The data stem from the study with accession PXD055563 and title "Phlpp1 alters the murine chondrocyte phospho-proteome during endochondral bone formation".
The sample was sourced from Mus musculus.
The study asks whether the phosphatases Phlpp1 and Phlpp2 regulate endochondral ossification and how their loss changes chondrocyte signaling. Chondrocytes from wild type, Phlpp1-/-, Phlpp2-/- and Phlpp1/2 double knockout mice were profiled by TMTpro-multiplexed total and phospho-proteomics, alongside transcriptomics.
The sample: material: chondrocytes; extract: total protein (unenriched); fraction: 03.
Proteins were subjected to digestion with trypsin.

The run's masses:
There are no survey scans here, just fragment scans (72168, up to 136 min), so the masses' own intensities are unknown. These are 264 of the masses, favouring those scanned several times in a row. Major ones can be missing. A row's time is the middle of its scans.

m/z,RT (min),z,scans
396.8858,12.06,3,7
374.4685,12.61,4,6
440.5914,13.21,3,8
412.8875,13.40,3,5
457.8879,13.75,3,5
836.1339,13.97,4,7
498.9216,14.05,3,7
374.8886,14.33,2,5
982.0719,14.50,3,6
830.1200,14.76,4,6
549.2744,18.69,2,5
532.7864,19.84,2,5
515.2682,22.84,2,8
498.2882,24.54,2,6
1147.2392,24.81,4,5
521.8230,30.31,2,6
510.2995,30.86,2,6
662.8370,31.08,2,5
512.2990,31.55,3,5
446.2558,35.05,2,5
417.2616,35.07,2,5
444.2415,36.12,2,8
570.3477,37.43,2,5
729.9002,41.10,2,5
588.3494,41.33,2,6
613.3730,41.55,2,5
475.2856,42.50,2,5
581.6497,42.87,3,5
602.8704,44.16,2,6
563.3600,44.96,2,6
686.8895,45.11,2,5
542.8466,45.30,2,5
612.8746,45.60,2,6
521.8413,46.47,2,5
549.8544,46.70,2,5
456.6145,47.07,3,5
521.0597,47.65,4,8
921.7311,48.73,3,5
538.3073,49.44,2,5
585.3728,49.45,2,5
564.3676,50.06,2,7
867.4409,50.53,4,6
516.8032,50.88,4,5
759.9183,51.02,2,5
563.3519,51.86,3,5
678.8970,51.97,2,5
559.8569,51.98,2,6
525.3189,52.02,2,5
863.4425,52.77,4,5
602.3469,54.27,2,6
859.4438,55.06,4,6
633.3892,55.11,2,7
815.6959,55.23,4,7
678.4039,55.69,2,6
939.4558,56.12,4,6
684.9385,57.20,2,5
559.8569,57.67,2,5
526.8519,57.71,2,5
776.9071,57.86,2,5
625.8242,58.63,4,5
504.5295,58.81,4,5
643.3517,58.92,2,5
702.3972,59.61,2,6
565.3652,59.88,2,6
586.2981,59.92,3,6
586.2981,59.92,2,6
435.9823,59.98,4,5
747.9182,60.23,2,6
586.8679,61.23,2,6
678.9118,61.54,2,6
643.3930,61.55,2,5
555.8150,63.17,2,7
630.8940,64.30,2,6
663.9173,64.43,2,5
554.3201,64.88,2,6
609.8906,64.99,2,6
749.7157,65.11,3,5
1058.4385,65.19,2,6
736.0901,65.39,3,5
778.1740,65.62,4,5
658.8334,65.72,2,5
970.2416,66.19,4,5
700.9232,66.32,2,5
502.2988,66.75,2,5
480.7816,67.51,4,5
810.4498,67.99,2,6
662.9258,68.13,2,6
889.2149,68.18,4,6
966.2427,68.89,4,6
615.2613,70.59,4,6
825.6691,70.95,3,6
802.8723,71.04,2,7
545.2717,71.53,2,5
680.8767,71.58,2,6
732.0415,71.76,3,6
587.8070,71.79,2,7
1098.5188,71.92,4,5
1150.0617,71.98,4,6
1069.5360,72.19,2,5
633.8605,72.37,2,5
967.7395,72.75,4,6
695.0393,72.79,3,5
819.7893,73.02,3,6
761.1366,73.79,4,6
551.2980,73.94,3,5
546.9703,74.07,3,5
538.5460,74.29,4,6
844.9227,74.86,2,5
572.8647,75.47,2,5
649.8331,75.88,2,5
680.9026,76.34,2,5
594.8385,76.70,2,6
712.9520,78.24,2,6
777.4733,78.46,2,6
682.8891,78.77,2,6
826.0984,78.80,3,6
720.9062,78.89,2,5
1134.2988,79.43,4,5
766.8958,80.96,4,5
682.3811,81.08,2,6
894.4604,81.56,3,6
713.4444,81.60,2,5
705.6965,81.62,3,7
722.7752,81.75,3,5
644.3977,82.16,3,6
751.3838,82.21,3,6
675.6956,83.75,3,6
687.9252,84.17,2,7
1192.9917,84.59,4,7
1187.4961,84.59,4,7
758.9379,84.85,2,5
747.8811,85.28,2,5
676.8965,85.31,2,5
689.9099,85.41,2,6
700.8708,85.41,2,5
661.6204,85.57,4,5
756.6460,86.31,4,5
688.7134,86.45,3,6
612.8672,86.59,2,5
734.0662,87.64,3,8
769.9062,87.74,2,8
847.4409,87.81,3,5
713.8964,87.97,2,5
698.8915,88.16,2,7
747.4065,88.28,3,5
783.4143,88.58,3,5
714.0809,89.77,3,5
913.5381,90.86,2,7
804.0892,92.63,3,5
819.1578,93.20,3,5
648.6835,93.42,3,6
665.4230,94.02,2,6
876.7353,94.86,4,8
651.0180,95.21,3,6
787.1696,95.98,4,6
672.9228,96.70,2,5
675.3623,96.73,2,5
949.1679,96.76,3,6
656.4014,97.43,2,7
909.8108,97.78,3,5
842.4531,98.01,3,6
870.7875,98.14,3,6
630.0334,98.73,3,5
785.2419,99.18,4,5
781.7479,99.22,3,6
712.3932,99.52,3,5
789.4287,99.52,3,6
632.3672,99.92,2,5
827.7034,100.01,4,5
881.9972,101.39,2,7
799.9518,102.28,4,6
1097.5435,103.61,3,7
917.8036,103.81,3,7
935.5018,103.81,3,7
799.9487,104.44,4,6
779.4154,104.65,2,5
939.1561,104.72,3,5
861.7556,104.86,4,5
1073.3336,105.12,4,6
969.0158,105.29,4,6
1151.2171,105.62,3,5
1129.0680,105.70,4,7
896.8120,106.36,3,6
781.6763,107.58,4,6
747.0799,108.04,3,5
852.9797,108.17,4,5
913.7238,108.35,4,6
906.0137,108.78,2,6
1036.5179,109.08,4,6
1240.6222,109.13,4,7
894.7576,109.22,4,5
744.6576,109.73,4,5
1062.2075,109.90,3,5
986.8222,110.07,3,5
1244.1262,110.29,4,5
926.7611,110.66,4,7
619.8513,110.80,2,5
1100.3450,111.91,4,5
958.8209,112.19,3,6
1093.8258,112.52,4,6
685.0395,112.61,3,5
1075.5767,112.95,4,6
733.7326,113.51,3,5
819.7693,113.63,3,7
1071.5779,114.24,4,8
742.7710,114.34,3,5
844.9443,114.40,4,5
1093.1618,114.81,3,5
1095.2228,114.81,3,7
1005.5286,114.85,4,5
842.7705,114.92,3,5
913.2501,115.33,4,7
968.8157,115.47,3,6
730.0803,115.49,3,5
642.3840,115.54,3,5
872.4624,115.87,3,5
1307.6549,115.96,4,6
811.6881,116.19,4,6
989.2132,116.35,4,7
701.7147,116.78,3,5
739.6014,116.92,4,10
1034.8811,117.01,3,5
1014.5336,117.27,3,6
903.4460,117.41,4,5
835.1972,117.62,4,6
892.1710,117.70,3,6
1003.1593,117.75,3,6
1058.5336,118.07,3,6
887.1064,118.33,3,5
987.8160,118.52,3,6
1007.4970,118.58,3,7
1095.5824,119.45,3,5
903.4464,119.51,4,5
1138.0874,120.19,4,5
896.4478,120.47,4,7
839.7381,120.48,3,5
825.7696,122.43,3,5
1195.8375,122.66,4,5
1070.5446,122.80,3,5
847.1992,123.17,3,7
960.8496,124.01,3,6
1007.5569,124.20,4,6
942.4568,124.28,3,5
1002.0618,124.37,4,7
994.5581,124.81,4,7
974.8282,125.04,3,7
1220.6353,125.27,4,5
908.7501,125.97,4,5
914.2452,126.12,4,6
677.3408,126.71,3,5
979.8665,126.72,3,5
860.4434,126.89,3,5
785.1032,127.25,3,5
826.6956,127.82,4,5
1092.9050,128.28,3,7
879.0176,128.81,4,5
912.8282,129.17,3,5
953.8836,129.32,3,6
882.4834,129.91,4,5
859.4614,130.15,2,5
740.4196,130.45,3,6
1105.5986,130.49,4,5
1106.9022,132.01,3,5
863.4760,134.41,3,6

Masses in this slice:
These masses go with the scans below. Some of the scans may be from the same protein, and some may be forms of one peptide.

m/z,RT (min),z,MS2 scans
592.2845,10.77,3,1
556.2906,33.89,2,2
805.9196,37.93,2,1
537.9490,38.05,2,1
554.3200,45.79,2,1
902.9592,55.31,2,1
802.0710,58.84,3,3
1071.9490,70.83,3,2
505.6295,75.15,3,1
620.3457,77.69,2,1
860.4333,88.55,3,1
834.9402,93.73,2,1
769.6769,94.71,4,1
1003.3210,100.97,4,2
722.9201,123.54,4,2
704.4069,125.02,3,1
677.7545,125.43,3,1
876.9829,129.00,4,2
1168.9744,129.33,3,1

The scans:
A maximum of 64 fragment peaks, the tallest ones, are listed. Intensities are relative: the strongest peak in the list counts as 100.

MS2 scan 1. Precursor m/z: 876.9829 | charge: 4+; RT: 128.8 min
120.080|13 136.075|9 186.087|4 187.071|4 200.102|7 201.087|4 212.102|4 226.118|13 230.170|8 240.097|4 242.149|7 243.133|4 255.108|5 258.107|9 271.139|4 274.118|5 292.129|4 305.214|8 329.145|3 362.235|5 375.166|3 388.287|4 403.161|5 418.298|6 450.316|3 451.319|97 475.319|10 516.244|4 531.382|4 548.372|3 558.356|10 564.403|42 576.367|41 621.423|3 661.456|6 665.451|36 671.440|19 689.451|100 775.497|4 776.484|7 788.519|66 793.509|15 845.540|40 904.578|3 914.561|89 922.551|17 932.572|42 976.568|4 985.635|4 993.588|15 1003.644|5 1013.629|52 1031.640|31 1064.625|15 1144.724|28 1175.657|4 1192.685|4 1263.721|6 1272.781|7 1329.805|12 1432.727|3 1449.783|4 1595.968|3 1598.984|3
Matched peaks:
F immonium	120.080
Y immonium	136.075
QG internal	186.087
GE internal	187.071
AQ internal	200.102
EA internal	201.087
EQ-H2O internal	240.097
IQ internal	242.149
LE internal	243.133
EQ internal	258.107
AQA internal	271.139
GSF-H2O internal	274.118
GSF internal	292.129
tag ion	305.214
EAQ internal	329.145
b1	362.235
y1	451.319
b2	475.319
a3	548.372
b3-H2O	558.356
y2	564.403
b3	576.367
a4	661.456
y3	665.451
b4-H2O	671.440
b4	689.451
y4-H2O	775.497
y4-NH3	776.484
b5	788.519
y4	793.509
b6	845.540
a7	904.578
b7-H2O	914.561
y5	922.551
b7	932.572
y6-NH3	976.568
y6	993.588
a8	1003.644
b8-H2O	1013.629
b8	1031.640
y7	1064.625
b9	1144.724
y8-NH3	1175.657
y8	1192.685
y9	1263.721
b10	1272.781
b11	1329.805
y11	1449.783
Likeliest peptide: (tmtpro)-GLTIVGSVIQGSFLESYGEAQAAEQTIK(tmtpro)
Certainty: confident, 99%
Protein: Solute carrier family 12 member 4 (Slc12a4, Q9JIS8)

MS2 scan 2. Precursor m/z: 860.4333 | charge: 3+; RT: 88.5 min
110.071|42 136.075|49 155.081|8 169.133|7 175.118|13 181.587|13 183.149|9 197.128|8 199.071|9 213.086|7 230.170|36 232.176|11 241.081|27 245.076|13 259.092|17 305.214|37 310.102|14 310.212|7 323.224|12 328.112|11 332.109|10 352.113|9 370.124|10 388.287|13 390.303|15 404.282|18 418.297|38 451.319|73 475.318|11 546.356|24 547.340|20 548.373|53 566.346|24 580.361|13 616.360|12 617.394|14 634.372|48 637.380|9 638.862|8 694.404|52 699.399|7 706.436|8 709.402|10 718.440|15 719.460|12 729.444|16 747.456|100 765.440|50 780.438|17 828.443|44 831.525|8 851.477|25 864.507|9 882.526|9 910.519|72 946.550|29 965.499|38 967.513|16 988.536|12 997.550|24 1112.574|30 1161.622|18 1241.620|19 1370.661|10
Matched peaks:
Y immonium	136.075
EE-H2O internal	241.081
DE internal	245.076
EE internal	259.092
tag ion	305.214
SDE internal	332.109
a1	390.303
b1	418.297
y1	451.319
b2	547.340
y2	566.346
b3-H2O	616.360
b3	634.372
y3	637.380
y4	694.404
a4	719.460
b4-H2O	729.444
b4	747.456
y5	765.440
y6	864.507
a5	882.526
b5	910.519
b6	997.550
b7	1112.574
b8	1241.620
b9	1370.661
Likeliest peptide: (tmtpro)-LESLYSDEEEESVAGADK(tmtpro)
Certainty: confident, 99%
Protein: Solute carrier family 12 member 4 (Slc12a4, Q9JIS8)
Probable co-eluting peptide: (tmtpro)-LQATLDM(ox)QSGIIHAAEEK(tmtpro), 3+, precursor 860.47. Ions: b2 546.356, y2 580.361, b3 617.394, y3 709.402, b4 718.440, y4 780.438, b5 831.525, y5 851.477, b6 946.550, y6 988.536

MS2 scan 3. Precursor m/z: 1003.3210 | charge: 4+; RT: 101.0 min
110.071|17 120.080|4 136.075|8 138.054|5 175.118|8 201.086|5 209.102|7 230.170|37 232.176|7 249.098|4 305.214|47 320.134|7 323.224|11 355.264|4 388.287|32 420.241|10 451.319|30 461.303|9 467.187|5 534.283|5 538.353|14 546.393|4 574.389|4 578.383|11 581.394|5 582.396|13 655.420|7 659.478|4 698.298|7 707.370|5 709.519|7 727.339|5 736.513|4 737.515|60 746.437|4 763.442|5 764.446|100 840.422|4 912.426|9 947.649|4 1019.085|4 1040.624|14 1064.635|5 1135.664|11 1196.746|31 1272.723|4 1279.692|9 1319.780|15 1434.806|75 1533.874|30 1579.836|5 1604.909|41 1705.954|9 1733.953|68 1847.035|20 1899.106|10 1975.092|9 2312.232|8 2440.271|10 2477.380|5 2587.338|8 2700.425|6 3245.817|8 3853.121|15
Matched peaks:
H immonium	110.071
F immonium	120.080
AE internal	201.086
HA internal	209.102
tag ion	305.214
y1	451.319
HAEE internal	467.187
y2	538.353
IK(tmtpro) internal	546.393
y6^2	655.420
LIK(tmtpro) internal	659.478
PLQEDD internal	698.298
a1	709.519
b1	737.515
y4-H2O	746.437
y4	764.446
b3	947.649
y5	1196.746
b6	1319.780
b7	1434.806
b8	1533.874
y22-H2O^2	1579.836
b9	1604.909
a10	1705.954
b10	1733.953
b11	1847.035
y11	1899.106
b12	1975.092
b15	2312.232
y16	2477.380
Likeliest peptide: (tmtpro)-K(tmtpro)PLQEDDVAEIQHAEEFLIK(tmtpro)PESK(tmtpro)
Certainty: confident, 99%
Protein: H/ACA ribonucleoprotein complex subunit DKC1 (Dkc1, Q9ESX5)

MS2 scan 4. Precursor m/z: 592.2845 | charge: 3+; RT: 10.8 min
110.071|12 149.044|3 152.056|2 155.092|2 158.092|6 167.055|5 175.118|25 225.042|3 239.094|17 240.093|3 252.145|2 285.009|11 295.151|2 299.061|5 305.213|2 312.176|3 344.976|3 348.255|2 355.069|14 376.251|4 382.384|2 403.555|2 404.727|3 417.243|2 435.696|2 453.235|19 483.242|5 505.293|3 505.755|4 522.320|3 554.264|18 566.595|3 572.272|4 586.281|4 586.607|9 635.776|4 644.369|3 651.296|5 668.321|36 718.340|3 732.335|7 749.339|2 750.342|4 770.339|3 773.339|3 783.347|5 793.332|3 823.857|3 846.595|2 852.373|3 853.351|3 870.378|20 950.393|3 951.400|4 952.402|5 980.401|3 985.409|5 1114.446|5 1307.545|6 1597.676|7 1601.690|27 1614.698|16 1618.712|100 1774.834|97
Matched peaks:
H immonium	110.071
y1-NH3	158.092
y1	175.118
y2-NH3	295.151
tag ion	305.213
y2	312.176
a1	348.255
b1	376.251
y8^2	435.696
b5^2	453.235
y4	483.242
b2	505.293
b7^2	554.264
prec-H2O^3	586.281
prec-NH3^3	586.607
y11^2	635.776
b3-NH3	644.369
y6-NH3	651.296
y6	668.321
b11^2	732.335
y7	783.347
y8-H2O	852.373
y8-NH3	853.351
y8	870.378
y9	985.409
y10	1114.446
prec	1774.834
Likeliest peptide: (tmtpro)-AEREDSDGQGNHR
Certainty: confident, 99%
Protein: Solute carrier family 12 member 4 (Slc12a4, Q9JIS8)

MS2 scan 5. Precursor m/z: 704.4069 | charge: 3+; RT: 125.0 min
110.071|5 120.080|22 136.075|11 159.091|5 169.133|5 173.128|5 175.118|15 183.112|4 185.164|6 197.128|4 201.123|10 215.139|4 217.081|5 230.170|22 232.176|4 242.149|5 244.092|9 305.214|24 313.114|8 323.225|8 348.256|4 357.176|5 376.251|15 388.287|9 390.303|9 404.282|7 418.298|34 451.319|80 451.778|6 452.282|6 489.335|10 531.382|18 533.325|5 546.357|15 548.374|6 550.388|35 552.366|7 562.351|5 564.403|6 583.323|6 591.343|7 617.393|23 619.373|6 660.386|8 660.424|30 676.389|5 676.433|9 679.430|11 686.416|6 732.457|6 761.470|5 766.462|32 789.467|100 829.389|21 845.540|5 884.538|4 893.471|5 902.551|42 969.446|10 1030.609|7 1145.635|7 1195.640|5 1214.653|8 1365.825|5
Matched peaks:
SL-CO internal	173.128
SL-H2O internal	183.112
SL internal	201.123
SE internal	217.081
IQ internal	242.149
QD internal	244.092
tag ion	305.214
IQD internal	357.176
a1	390.303
b1	418.298
y1	451.319
b2	531.382
y2	550.388
b3	660.424
y3	679.430
a4	761.470
y4	766.462
b4	789.467
b5-H2O	884.538
b5	902.551
b6	1030.609
b7	1145.635
b8-H2O	1214.653
Likeliest peptide: (tmtpro)-ILEEIQDSLSEVK(tmtpro)
Certainty: confident, 99%
Protein: a variant or close relative of IgE-binding protein (Iap, P03975)

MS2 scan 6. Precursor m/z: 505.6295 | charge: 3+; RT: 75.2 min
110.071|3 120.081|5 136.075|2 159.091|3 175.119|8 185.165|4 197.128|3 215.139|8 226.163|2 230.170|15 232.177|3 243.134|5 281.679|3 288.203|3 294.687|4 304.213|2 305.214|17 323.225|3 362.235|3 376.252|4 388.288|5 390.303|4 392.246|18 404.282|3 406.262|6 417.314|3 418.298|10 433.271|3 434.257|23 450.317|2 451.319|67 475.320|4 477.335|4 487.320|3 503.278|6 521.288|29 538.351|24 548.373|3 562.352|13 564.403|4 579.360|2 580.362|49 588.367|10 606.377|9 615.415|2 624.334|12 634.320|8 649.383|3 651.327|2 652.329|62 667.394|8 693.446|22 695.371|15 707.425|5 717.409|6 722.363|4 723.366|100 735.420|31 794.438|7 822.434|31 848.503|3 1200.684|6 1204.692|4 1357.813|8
Matched peaks:
LE-CO internal	215.139
y1^2	226.163
LE internal	243.134
y2-H2O^2	281.679
tag ion	305.214
a1	406.262
b1	434.257
y1	451.319
b2-H2O	503.278
b2	521.288
y2-H2O	562.352
y2	580.362
a3	624.334
b3-H2O	634.320
b3	652.329
y3	693.446
a4	695.371
b4	723.366
a5	794.438
b5	822.434
Likeliest peptide: (tmtpro)-ESMAVLEK(tmtpro)
Certainty: confident, 99%
Protein: Calcium-binding protein 39 (Cab39, Q06138)

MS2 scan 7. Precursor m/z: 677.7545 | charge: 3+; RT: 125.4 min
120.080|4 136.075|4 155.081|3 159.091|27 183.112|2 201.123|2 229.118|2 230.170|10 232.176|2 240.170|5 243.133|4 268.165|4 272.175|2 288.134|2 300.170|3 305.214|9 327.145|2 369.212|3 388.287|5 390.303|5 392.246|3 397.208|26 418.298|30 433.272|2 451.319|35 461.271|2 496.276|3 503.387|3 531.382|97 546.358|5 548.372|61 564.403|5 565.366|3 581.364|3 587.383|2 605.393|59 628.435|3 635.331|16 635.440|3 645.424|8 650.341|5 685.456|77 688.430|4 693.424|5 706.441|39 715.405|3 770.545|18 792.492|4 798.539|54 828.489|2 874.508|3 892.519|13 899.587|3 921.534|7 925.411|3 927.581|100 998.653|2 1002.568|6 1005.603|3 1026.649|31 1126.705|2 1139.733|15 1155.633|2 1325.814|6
Matched peaks:
PG internal	155.081
W immonium	159.091
EV-CO internal	201.123
EV internal	229.118
IE internal	243.133
LPG internal	268.165
LW-CO internal	272.175
WT internal	288.134
LW internal	300.170
tag ion	305.214
a1	390.303
PGIE internal	397.208
b1	418.298
y1	451.319
PGIEV internal	496.276
a2	503.387
b2	531.382
y2	548.372
y3-H2O	587.383
y3	605.393
b3	628.435
b4	685.456
y4-H2O	688.430
y4	706.441
a5	770.545
b5	798.539
y5-H2O	874.508
y5	892.519
a6	899.587
b6	927.581
a7	998.653
y6	1005.603
b7	1026.649
b8	1139.733
b9	1325.814
Likeliest peptide: (tmtpro)-LLPGIEVLWTGPK(tmtpro)
Certainty: confident, 99%
Protein: Protein O-GlcNAcase (Oga, Q9EQQ9)

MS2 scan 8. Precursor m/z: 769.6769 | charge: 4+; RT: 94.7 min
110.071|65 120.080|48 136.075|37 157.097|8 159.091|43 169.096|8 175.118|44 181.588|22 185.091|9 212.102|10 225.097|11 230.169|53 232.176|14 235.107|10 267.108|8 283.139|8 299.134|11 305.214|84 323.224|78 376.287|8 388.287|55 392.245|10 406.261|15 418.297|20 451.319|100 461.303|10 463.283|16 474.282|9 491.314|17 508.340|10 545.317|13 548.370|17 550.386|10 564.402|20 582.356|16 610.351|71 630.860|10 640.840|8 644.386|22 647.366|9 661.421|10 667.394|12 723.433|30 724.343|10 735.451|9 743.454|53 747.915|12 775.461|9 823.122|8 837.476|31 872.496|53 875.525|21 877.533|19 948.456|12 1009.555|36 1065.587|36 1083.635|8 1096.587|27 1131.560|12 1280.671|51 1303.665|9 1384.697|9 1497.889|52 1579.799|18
Matched peaks:
H immonium	110.071
F immonium	120.080
PS-CO internal	157.097
W immonium	159.091
y1	175.118
PS internal	185.091
NP internal	212.102
SH internal	225.097
HE internal	267.108
PSN internal	299.134
tag ion	305.214
b1	406.261
b2	463.283
y3	474.282
y4	545.317
a3	582.356
b3	610.351
y11^2	640.840
y5	644.386
LDK(tmtpro) internal	661.421
b4	723.433
y6	743.454
NLDK(tmtpro) internal	775.461
b5	837.476
y7	872.496
y8	1009.555
b7	1065.587
y9	1096.587
y11	1280.671
b8	1497.889
Likeliest peptide: (tmtpro)-TGFINLDK(tmtpro)PSNPSSHEVVAWIR
Certainty: confident, 99%
Protein: H/ACA ribonucleoprotein complex subunit DKC1 (Dkc1, Q9ESX5)

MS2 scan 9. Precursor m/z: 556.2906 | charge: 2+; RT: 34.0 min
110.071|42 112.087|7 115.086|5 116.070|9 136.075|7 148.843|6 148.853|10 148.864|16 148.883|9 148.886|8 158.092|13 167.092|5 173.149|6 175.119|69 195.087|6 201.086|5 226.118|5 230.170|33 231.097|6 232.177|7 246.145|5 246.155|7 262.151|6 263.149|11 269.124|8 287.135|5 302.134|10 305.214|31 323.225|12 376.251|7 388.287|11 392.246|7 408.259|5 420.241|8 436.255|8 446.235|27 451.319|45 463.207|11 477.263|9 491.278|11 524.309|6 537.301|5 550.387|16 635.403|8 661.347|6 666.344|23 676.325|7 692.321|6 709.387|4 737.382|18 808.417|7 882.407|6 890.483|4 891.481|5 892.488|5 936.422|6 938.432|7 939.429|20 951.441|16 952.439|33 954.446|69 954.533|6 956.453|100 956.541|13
Matched peaks:
R-NH3 immonium	112.087
y1-NH3	158.092
y1	175.119
y2-NH3	287.135
TEA internal	302.134
tag ion	305.214
a1	408.259
b1	436.255
y4	446.235
b2	537.301
b3	666.344
y6	676.325
a4	709.387
b4	737.382
b5	808.417
Likeliest peptide: (tmtpro)-MTEAAER
Certainty: confident, 99%
Protein: IgE-binding protein (Iap, P03975)

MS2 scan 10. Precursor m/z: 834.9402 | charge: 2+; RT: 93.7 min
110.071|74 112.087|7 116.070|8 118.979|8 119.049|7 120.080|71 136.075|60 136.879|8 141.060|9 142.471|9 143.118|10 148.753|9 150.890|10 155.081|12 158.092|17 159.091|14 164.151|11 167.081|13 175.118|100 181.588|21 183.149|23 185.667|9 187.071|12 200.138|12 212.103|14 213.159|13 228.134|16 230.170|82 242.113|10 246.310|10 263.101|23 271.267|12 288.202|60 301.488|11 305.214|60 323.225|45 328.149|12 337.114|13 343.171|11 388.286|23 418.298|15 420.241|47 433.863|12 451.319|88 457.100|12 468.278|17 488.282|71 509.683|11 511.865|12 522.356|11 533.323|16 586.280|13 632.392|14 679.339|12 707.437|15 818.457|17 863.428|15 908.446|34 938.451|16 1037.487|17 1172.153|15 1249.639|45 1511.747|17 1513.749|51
Matched peaks:
R-NH3 immonium	112.087
F immonium	120.080
y1-NH3	158.092
y1	175.118
y2	288.202
tag ion	305.214
b1	420.241
y4	488.282
b2	533.323
y5-NH3	586.280
b3	632.392
b5	818.457
y8	908.446
y9	1037.487
y11	1249.639
Likeliest peptide: (tmtpro)-DLVEGFTDAEIR
Certainty: confident, 99%
Protein: Chromodomain-helicase-DNA-binding protein 2 (Chd2, E9PZM4)

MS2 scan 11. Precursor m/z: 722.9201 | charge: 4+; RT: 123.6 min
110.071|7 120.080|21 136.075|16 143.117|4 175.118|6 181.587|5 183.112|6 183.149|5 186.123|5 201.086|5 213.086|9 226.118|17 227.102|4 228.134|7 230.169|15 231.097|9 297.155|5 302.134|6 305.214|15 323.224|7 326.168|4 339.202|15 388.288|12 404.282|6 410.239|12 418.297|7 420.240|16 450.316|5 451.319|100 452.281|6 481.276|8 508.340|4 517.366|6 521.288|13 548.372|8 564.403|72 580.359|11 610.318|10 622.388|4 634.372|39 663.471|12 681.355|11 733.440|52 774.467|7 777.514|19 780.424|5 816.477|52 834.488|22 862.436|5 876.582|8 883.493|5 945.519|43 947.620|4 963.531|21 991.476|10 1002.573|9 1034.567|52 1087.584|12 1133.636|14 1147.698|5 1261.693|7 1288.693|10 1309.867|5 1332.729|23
Matched peaks:
EA internal	201.086
TE-H2O internal	213.086
PQ internal	226.118
VQ internal	228.134
TE internal	231.097
QAP internal	297.155
TEA internal	302.134
tag ion	305.214
PQL internal	339.202
APQL internal	410.239
b1	420.240
y1	451.319
PQLAA internal	481.276
b2	521.288
y2	564.403
PQLAAE internal	610.318
b3	634.372
y3	663.471
b4	733.440
y4	777.514
b5-H2O	816.477
b5	834.488
y5	876.582
b6-H2O	945.519
y6	947.620
b6	963.531
b7	1034.567
b8	1133.636
y8	1147.698
b9	1261.693
b10	1332.729
Likeliest peptide: (tmtpro)-N(deam)TLVTEAVQAPQLAAEAVNVIK(tmtpro)
Certainty: confident, 99%
Protein: H/ACA ribonucleoprotein complex subunit DKC1 (Dkc1, Q9ESX5)

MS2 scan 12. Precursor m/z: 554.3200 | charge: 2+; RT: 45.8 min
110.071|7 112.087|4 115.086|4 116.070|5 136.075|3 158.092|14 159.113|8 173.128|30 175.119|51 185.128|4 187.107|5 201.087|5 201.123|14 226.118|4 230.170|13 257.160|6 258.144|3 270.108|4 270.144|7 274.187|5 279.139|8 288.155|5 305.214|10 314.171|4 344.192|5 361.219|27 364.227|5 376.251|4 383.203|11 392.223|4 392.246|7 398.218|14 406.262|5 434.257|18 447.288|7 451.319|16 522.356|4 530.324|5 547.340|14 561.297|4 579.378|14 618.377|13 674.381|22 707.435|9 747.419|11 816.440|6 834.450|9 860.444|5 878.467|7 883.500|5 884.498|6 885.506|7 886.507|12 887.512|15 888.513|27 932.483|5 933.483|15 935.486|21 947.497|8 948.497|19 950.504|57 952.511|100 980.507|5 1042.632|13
Matched peaks:
R-NH3 immonium	112.087
y1-NH3	158.092
y1	175.119
y2-NH3	257.160
y2	274.187
tag ion	305.214
IAE internal	314.171
y3-NH3	344.192
y3	361.219
a1	406.262
b1	434.257
b2	547.340
y5	561.297
b3	618.377
y6	674.381
b4	747.419
b5-H2O	816.440
b5	834.450
Likeliest peptide: (tmtpro)-EIAESVR
Certainty: tentative, 50%
Not ruled out: (tmtpro)-ELAESVR [tentative, 50%]
I/L variants: identical fragment masses.
Protein: IgE-binding protein (Iap, P03975)

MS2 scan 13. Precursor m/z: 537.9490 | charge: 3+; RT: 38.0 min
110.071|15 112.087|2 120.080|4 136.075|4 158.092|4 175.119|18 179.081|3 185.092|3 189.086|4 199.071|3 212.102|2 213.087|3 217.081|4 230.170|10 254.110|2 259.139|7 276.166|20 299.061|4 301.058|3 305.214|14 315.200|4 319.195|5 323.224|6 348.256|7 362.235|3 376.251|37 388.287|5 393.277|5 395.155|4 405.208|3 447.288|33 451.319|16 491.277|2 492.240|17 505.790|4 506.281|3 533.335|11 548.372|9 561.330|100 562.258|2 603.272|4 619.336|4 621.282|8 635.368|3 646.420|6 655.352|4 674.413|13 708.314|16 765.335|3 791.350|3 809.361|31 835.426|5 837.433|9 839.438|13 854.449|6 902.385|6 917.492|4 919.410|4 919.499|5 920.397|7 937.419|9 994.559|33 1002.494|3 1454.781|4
Matched peaks:
R-NH3 immonium	112.087
y1-NH3	158.092
y1	175.119
TS internal	189.086
SE-H2O internal	199.071
SE internal	217.081
y2-NH3	259.139
y2	276.166
tag ion	305.214
a1	348.256
b1	376.251
y3	405.208
b2	447.288
y4	492.240
a3	533.335
b3	561.330
y5-H2O	603.272
y5	621.282
a4	646.420
b4	674.413
y6	708.314
y7-H2O	791.350
y7	809.361
y8-H2O	919.410
y8-NH3	920.397
y8	937.419
Likeliest peptide: (tmtpro)-AANIQTSESETR isolated at M+1
Certainty: confident, 99%
Protein: Pleckstrin homology domain-containing family H member 2 (Plekhh2, Q8C115)

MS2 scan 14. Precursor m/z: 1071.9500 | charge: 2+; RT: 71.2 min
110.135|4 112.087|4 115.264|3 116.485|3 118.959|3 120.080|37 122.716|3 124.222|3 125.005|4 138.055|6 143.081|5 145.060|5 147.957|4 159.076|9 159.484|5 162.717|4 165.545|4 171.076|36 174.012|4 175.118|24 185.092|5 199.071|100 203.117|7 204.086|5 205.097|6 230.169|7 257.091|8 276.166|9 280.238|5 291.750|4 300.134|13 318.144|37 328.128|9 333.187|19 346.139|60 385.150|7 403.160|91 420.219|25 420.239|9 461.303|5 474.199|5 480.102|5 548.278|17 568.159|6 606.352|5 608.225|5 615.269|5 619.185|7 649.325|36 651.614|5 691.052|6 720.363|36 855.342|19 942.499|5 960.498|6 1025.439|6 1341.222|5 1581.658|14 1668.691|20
Matched peaks: no ion series assigned
Likeliest peptide: unknown

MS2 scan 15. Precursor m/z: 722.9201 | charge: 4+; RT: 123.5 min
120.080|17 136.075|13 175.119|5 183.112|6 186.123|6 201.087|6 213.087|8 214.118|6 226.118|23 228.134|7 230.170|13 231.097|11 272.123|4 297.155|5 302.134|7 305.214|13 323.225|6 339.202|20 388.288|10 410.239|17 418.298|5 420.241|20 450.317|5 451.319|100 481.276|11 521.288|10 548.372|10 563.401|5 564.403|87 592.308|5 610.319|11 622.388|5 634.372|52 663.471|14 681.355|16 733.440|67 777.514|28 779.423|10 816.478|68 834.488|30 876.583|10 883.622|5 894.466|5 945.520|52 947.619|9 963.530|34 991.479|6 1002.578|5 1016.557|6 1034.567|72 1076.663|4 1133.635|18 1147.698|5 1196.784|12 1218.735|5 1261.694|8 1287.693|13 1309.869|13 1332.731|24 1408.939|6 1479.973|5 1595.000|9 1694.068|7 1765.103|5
The same precursor as scan 11 and at about the same time. Shared peaks include scan 11's b10, y1, y2, y3, y4, y5, y6 and y8.
Matched peaks:
VN-CO internal	186.123
EA internal	201.087
TE-H2O internal	213.087
VN internal	214.118
PQ internal	226.118
VQ internal	228.134
TE internal	231.097
AAE internal	272.123
QAP internal	297.155
TEA internal	302.134
tag ion	305.214
PQL internal	339.202
APQL internal	410.239
b1	420.241
y1	451.319
PQLAA internal	481.276
b2	521.288
y2	564.403
PQLAAE internal	610.319
b3	634.372
y3	663.471
b4	733.440
y4	777.514
b5-H2O	816.478
b5	834.488
y5	876.583
b6-H2O	945.520
y6	947.619
b6	963.530
b7-H2O	1016.557
b7	1034.567
y7	1076.663
b8	1133.635
y8	1147.698
y9	1218.735
b9	1261.694
b10	1332.731
Likeliest peptide: (tmtpro)-N(deam)TLVTEAVQAPQLAAEAVNVIK(tmtpro)
Certainty: confident, 99%
Protein: H/ACA ribonucleoprotein complex subunit DKC1 (Dkc1, Q9ESX5)

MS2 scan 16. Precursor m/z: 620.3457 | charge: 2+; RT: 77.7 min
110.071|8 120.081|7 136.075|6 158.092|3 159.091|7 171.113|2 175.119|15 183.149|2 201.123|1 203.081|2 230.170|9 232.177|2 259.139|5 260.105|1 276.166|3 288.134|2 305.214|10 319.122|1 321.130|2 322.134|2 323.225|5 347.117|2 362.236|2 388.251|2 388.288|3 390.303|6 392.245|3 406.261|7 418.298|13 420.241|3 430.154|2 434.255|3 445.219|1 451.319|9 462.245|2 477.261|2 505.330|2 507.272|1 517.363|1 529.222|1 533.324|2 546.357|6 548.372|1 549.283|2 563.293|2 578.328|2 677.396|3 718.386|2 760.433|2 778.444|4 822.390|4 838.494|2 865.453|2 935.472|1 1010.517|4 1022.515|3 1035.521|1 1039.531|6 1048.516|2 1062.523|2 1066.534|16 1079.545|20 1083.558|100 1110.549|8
Matched peaks:
y1-NH3	158.092
W immonium	159.091
y1	175.119
y2-NH3	259.139
y2	276.166
tag ion	305.214
a1	390.303
b1	418.298
y3-NH3	445.219
y3	462.245
b2	546.357
y4	563.293
b3	677.396
b4-H2O	760.433
b4	778.444
y6	822.390
Likeliest peptide: (tmtpro)-IQMTWTR
Certainty: confident, 99%
Protein: Solute carrier family 12 member 4 (Slc12a4, Q9JIS8)

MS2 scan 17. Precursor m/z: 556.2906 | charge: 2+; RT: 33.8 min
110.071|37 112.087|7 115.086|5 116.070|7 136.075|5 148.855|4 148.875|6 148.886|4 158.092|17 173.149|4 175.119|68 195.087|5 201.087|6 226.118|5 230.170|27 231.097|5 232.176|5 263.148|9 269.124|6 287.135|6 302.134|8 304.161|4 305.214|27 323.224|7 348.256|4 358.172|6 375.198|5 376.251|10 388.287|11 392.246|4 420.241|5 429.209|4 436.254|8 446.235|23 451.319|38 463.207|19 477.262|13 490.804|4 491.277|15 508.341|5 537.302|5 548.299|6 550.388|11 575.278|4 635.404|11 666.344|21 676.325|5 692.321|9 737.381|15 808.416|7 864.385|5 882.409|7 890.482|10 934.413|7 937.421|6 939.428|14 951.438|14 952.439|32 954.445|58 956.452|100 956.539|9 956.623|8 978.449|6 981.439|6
The same precursor as scan 9 and at about the same time. The peaks in common include that scan's b1, b2, b3, b4, b5, y1, y4 and y6.
Matched peaks:
R-NH3 immonium	112.087
y1-NH3	158.092
y1	175.119
y2-NH3	287.135
TEA internal	302.134
y2	304.161
tag ion	305.214
y3-NH3	358.172
y3	375.198
y4-NH3	429.209
b1	436.254
y4	446.235
b2	537.302
y5	575.278
b3	666.344
y6	676.325
b4	737.381
b5	808.416
Likeliest peptide: (tmtpro)-MTEAAER
Certainty: confident, 99%
Protein: IgE-binding protein (Iap, P03975)

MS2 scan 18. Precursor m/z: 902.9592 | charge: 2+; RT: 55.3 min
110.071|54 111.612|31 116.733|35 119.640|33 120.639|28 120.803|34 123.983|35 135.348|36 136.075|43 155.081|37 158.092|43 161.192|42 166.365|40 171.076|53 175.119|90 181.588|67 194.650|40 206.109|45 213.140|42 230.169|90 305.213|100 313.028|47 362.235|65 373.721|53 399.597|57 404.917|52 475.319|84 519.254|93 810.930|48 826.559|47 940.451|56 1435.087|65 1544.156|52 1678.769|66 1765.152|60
Matched peaks: no ion series assigned
Likeliest peptide: no reliable match

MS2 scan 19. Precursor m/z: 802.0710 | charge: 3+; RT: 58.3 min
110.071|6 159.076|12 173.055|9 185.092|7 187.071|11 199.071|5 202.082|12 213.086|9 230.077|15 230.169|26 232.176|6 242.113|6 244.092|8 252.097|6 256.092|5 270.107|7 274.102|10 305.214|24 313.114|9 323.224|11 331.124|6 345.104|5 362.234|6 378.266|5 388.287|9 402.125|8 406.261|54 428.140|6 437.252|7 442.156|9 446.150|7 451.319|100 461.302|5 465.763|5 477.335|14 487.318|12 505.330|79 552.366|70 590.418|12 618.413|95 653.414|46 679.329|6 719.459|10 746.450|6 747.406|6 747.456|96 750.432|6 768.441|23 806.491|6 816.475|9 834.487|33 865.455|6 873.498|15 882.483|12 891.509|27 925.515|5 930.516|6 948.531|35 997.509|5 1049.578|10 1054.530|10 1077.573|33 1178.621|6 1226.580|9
Matched peaks:
TG internal	159.076
GD internal	173.055
GE internal	187.071
SGG internal	202.082
DN internal	230.077
GGE internal	244.092
ESG-H2O internal	256.092
ESG internal	274.102
tag ion	305.214
NDT-H2O internal	313.114
NDT internal	331.124
DND internal	345.104
a1	378.266
DGDN internal	402.125
b1	406.261
DNDT internal	446.150
y1	451.319
a2	477.335
b2-H2O	487.318
b2	505.330
y2	552.366
a3	590.418
b3	618.413
y3	653.414
a4	719.459
b4	747.456
y4-H2O	750.432
y4	768.441
a5	806.491
b5-H2O	816.475
b5	834.487
y5-NH3	865.455
b6-H2O	873.498
y5	882.483
b6	891.509
b7-H2O	930.516
b7	948.531
y6	997.509
a8	1049.578
y7	1054.530
b8	1077.573
b9	1178.621
y9	1226.580
Likeliest peptide: (tmtpro)-TVLESGGETGDGDNDTTK(tmtpro)
Certainty: confident, 99%
Protein: H/ACA ribonucleoprotein complex subunit DKC1 (Dkc1, Q9ESX5)

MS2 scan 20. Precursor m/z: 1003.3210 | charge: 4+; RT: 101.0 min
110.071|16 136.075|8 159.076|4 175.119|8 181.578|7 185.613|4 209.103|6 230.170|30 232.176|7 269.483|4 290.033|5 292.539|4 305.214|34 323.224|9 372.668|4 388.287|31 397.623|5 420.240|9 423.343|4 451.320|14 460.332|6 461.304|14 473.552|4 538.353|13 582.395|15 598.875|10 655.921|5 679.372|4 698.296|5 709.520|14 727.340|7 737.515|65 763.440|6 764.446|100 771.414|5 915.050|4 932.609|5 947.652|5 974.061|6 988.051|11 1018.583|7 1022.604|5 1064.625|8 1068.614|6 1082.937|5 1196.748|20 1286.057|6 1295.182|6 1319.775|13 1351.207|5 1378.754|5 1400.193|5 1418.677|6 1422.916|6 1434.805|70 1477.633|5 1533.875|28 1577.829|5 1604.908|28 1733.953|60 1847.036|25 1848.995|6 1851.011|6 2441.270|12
Same precursor as scan 3 and at about the same time. Shared peaks include that scan's b8, b9, b10, b11, y1, y2, y4 and y5.
Matched peaks:
H immonium	110.071
HA internal	209.103
tag ion	305.214
y1	451.320
y2	538.353
y5^2	598.875
PLQEDD internal	698.296
a1	709.520
b1	737.515
y4	764.446
b15^3	771.414
b3	947.652
b12^2	988.051
y12^2	1018.583
b20^3	1082.937
y5	1196.748
b6	1319.775
b18^2	1351.207
y7	1422.916
b7	1434.805
b8	1533.875
b9	1604.908
b10	1733.953
b11	1847.036
b16	2441.270
Likeliest peptide: (tmtpro)-K(tmtpro)PLQEDDVAEIQHAEEFLIK(tmtpro)PESK(tmtpro)
Certainty: confident, 99%
Protein: H/ACA ribonucleoprotein complex subunit DKC1 (Dkc1, Q9ESX5)

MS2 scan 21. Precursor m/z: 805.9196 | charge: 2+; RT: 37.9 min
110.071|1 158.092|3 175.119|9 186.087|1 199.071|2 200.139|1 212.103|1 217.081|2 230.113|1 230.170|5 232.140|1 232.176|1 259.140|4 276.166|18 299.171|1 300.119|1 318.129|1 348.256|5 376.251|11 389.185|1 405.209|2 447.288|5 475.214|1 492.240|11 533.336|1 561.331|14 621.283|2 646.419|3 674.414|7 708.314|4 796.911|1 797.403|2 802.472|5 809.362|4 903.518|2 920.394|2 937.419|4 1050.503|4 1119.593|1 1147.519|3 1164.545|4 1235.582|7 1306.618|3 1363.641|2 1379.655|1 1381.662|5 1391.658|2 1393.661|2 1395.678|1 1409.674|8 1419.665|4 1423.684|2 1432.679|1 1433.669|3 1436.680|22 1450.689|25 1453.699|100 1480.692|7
Matched peaks:
y1-NH3	158.092
y1	175.119
y2-NH3	259.140
y2	276.166
ANI internal	299.171
TSE-H2O internal	300.119
TSE internal	318.129
a1	348.256
b1	376.251
y3	405.209
b2	447.288
y4-NH3	475.214
y4	492.240
a3	533.336
b3	561.331
y5	621.283
a4	646.419
b4	674.414
y6	708.314
prec-H2O^2	796.911
prec-NH3^2	797.403
b5	802.472
y7	809.362
b6	903.518
y8-NH3	920.394
y8	937.419
y9	1050.503
b8	1119.593
y10-NH3	1147.519
y10	1164.545
y11	1235.582
Likeliest peptide: (tmtpro)-AANIQTSESETR
Certainty: confident, 99%
Protein: Pleckstrin homology domain-containing family H member 2 (Plekhh2, Q8C115)

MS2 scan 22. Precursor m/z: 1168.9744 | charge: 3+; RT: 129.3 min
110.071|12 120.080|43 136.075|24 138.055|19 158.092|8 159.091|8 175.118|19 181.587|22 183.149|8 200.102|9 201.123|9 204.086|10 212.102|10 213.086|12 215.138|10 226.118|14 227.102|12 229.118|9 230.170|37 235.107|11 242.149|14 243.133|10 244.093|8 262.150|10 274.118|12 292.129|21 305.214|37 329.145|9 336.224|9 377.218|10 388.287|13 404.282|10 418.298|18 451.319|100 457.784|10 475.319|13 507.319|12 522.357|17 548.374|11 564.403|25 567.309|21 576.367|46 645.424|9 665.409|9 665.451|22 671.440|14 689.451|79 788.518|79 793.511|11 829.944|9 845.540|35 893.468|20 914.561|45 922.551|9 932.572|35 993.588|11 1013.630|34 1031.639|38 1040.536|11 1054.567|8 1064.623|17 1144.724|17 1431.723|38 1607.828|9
The same neutral mass as scan 1, at another charge. Recurring here: scan 1's b9, y1, y2, y3, y4, y5, y6 and y7.
Matched peaks:
F immonium	120.080
Y immonium	136.075
AQ internal	200.102
LT internal	215.138
SF internal	235.107
IQ internal	242.149
LE internal	243.133
GSF-H2O internal	274.118
GSF internal	292.129
tag ion	305.214
EAQ internal	329.145
y1	451.319
b2	475.319
a3	548.374
y2	564.403
b3	576.367
y3	665.451
b4-H2O	671.440
b4	689.451
b5	788.518
y4	793.511
b6	845.540
b7-H2O	914.561
y5	922.551
b7	932.572
y6	993.588
b8-H2O	1013.630
b8	1031.639
y7	1064.623
b9	1144.724
Likeliest peptide: (tmtpro)-GLTIVGSVIQGSFLESYGEAQAAEQTIK(tmtpro)
Certainty: confident, 98%
Protein: Solute carrier family 12 member 4 (Slc12a4, Q9JIS8)

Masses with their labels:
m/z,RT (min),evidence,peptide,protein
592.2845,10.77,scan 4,(tmtpro)-AEREDSDGQGNHR,Slc12a4
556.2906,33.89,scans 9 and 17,(tmtpro)-MTEAAER,Iap
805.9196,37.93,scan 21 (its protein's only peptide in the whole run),(tmtpro)-AANIQTSESETR,Plekhh2 (rests on one peptide)
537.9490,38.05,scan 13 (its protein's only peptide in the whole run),(tmtpro)-AANIQTSESETR isolated at M+1,Plekhh2 (rests on one peptide)
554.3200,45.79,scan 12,(tmtpro)-EIAESVR (I or L uncertain),Iap
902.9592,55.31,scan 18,unlabelled,-
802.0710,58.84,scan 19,(tmtpro)-TVLESGGETGDGDNDTTK(tmtpro),Dkc1
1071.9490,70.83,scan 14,unlabelled,-
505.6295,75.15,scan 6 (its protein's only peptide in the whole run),(tmtpro)-ESMAVLEK(tmtpro),Cab39 (rests on one peptide)
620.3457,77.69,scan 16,(tmtpro)-IQMTWTR,Slc12a4
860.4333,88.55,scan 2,(tmtpro)-LESLYSDEEEESVAGADK(tmtpro),Slc12a4
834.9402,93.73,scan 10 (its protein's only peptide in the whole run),(tmtpro)-DLVEGFTDAEIR,Chd2 (rests on one peptide)
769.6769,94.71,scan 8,(tmtpro)-TGFINLDK(tmtpro)PSNPSSHEVVAWIR,Dkc1
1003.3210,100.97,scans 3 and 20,(tmtpro)-K(tmtpro)PLQEDDVAEIQHAEEFLIK(tmtpro)PESK(tmtpro),Dkc1
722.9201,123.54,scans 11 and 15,(tmtpro)-N(deam)TLVTEAVQAPQLAAEAVNVIK(tmtpro),Dkc1
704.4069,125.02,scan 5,(tmtpro)-ILEEIQDSLSEVK(tmtpro),a variant or close relative of Iap
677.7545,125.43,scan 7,(tmtpro)-LLPGIEVLWTGPK(tmtpro),Oga
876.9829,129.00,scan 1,(tmtpro)-GLTIVGSVIQGSFLESYGEAQAAEQTIK(tmtpro),Slc12a4
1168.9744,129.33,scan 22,(tmtpro)-GLTIVGSVIQGSFLESYGEAQAAEQTIK(tmtpro),Slc12a4

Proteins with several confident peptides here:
- Scans 1, 2, 4, 16 and 22: 4 peptides of Solute carrier family 12 member 4 (Slc12a4, Q9JIS8). These scans cover residues 32-44, 723-750 and 962-986 of its 1085 residues.
- Scans 3, 8, 11, 15, 19 and 20: 4 peptides of H/ACA ribonucleoprotein complex subunit DKC1 (Dkc1, Q9ESX5). These scans cover residues 20-43, 89-110, 425-446 and 477-494 of its 509 residues.
- Scans 5, 9, 12 and 17: 3 peptides of IgE-binding protein (Iap, P03975) or of its close relatives.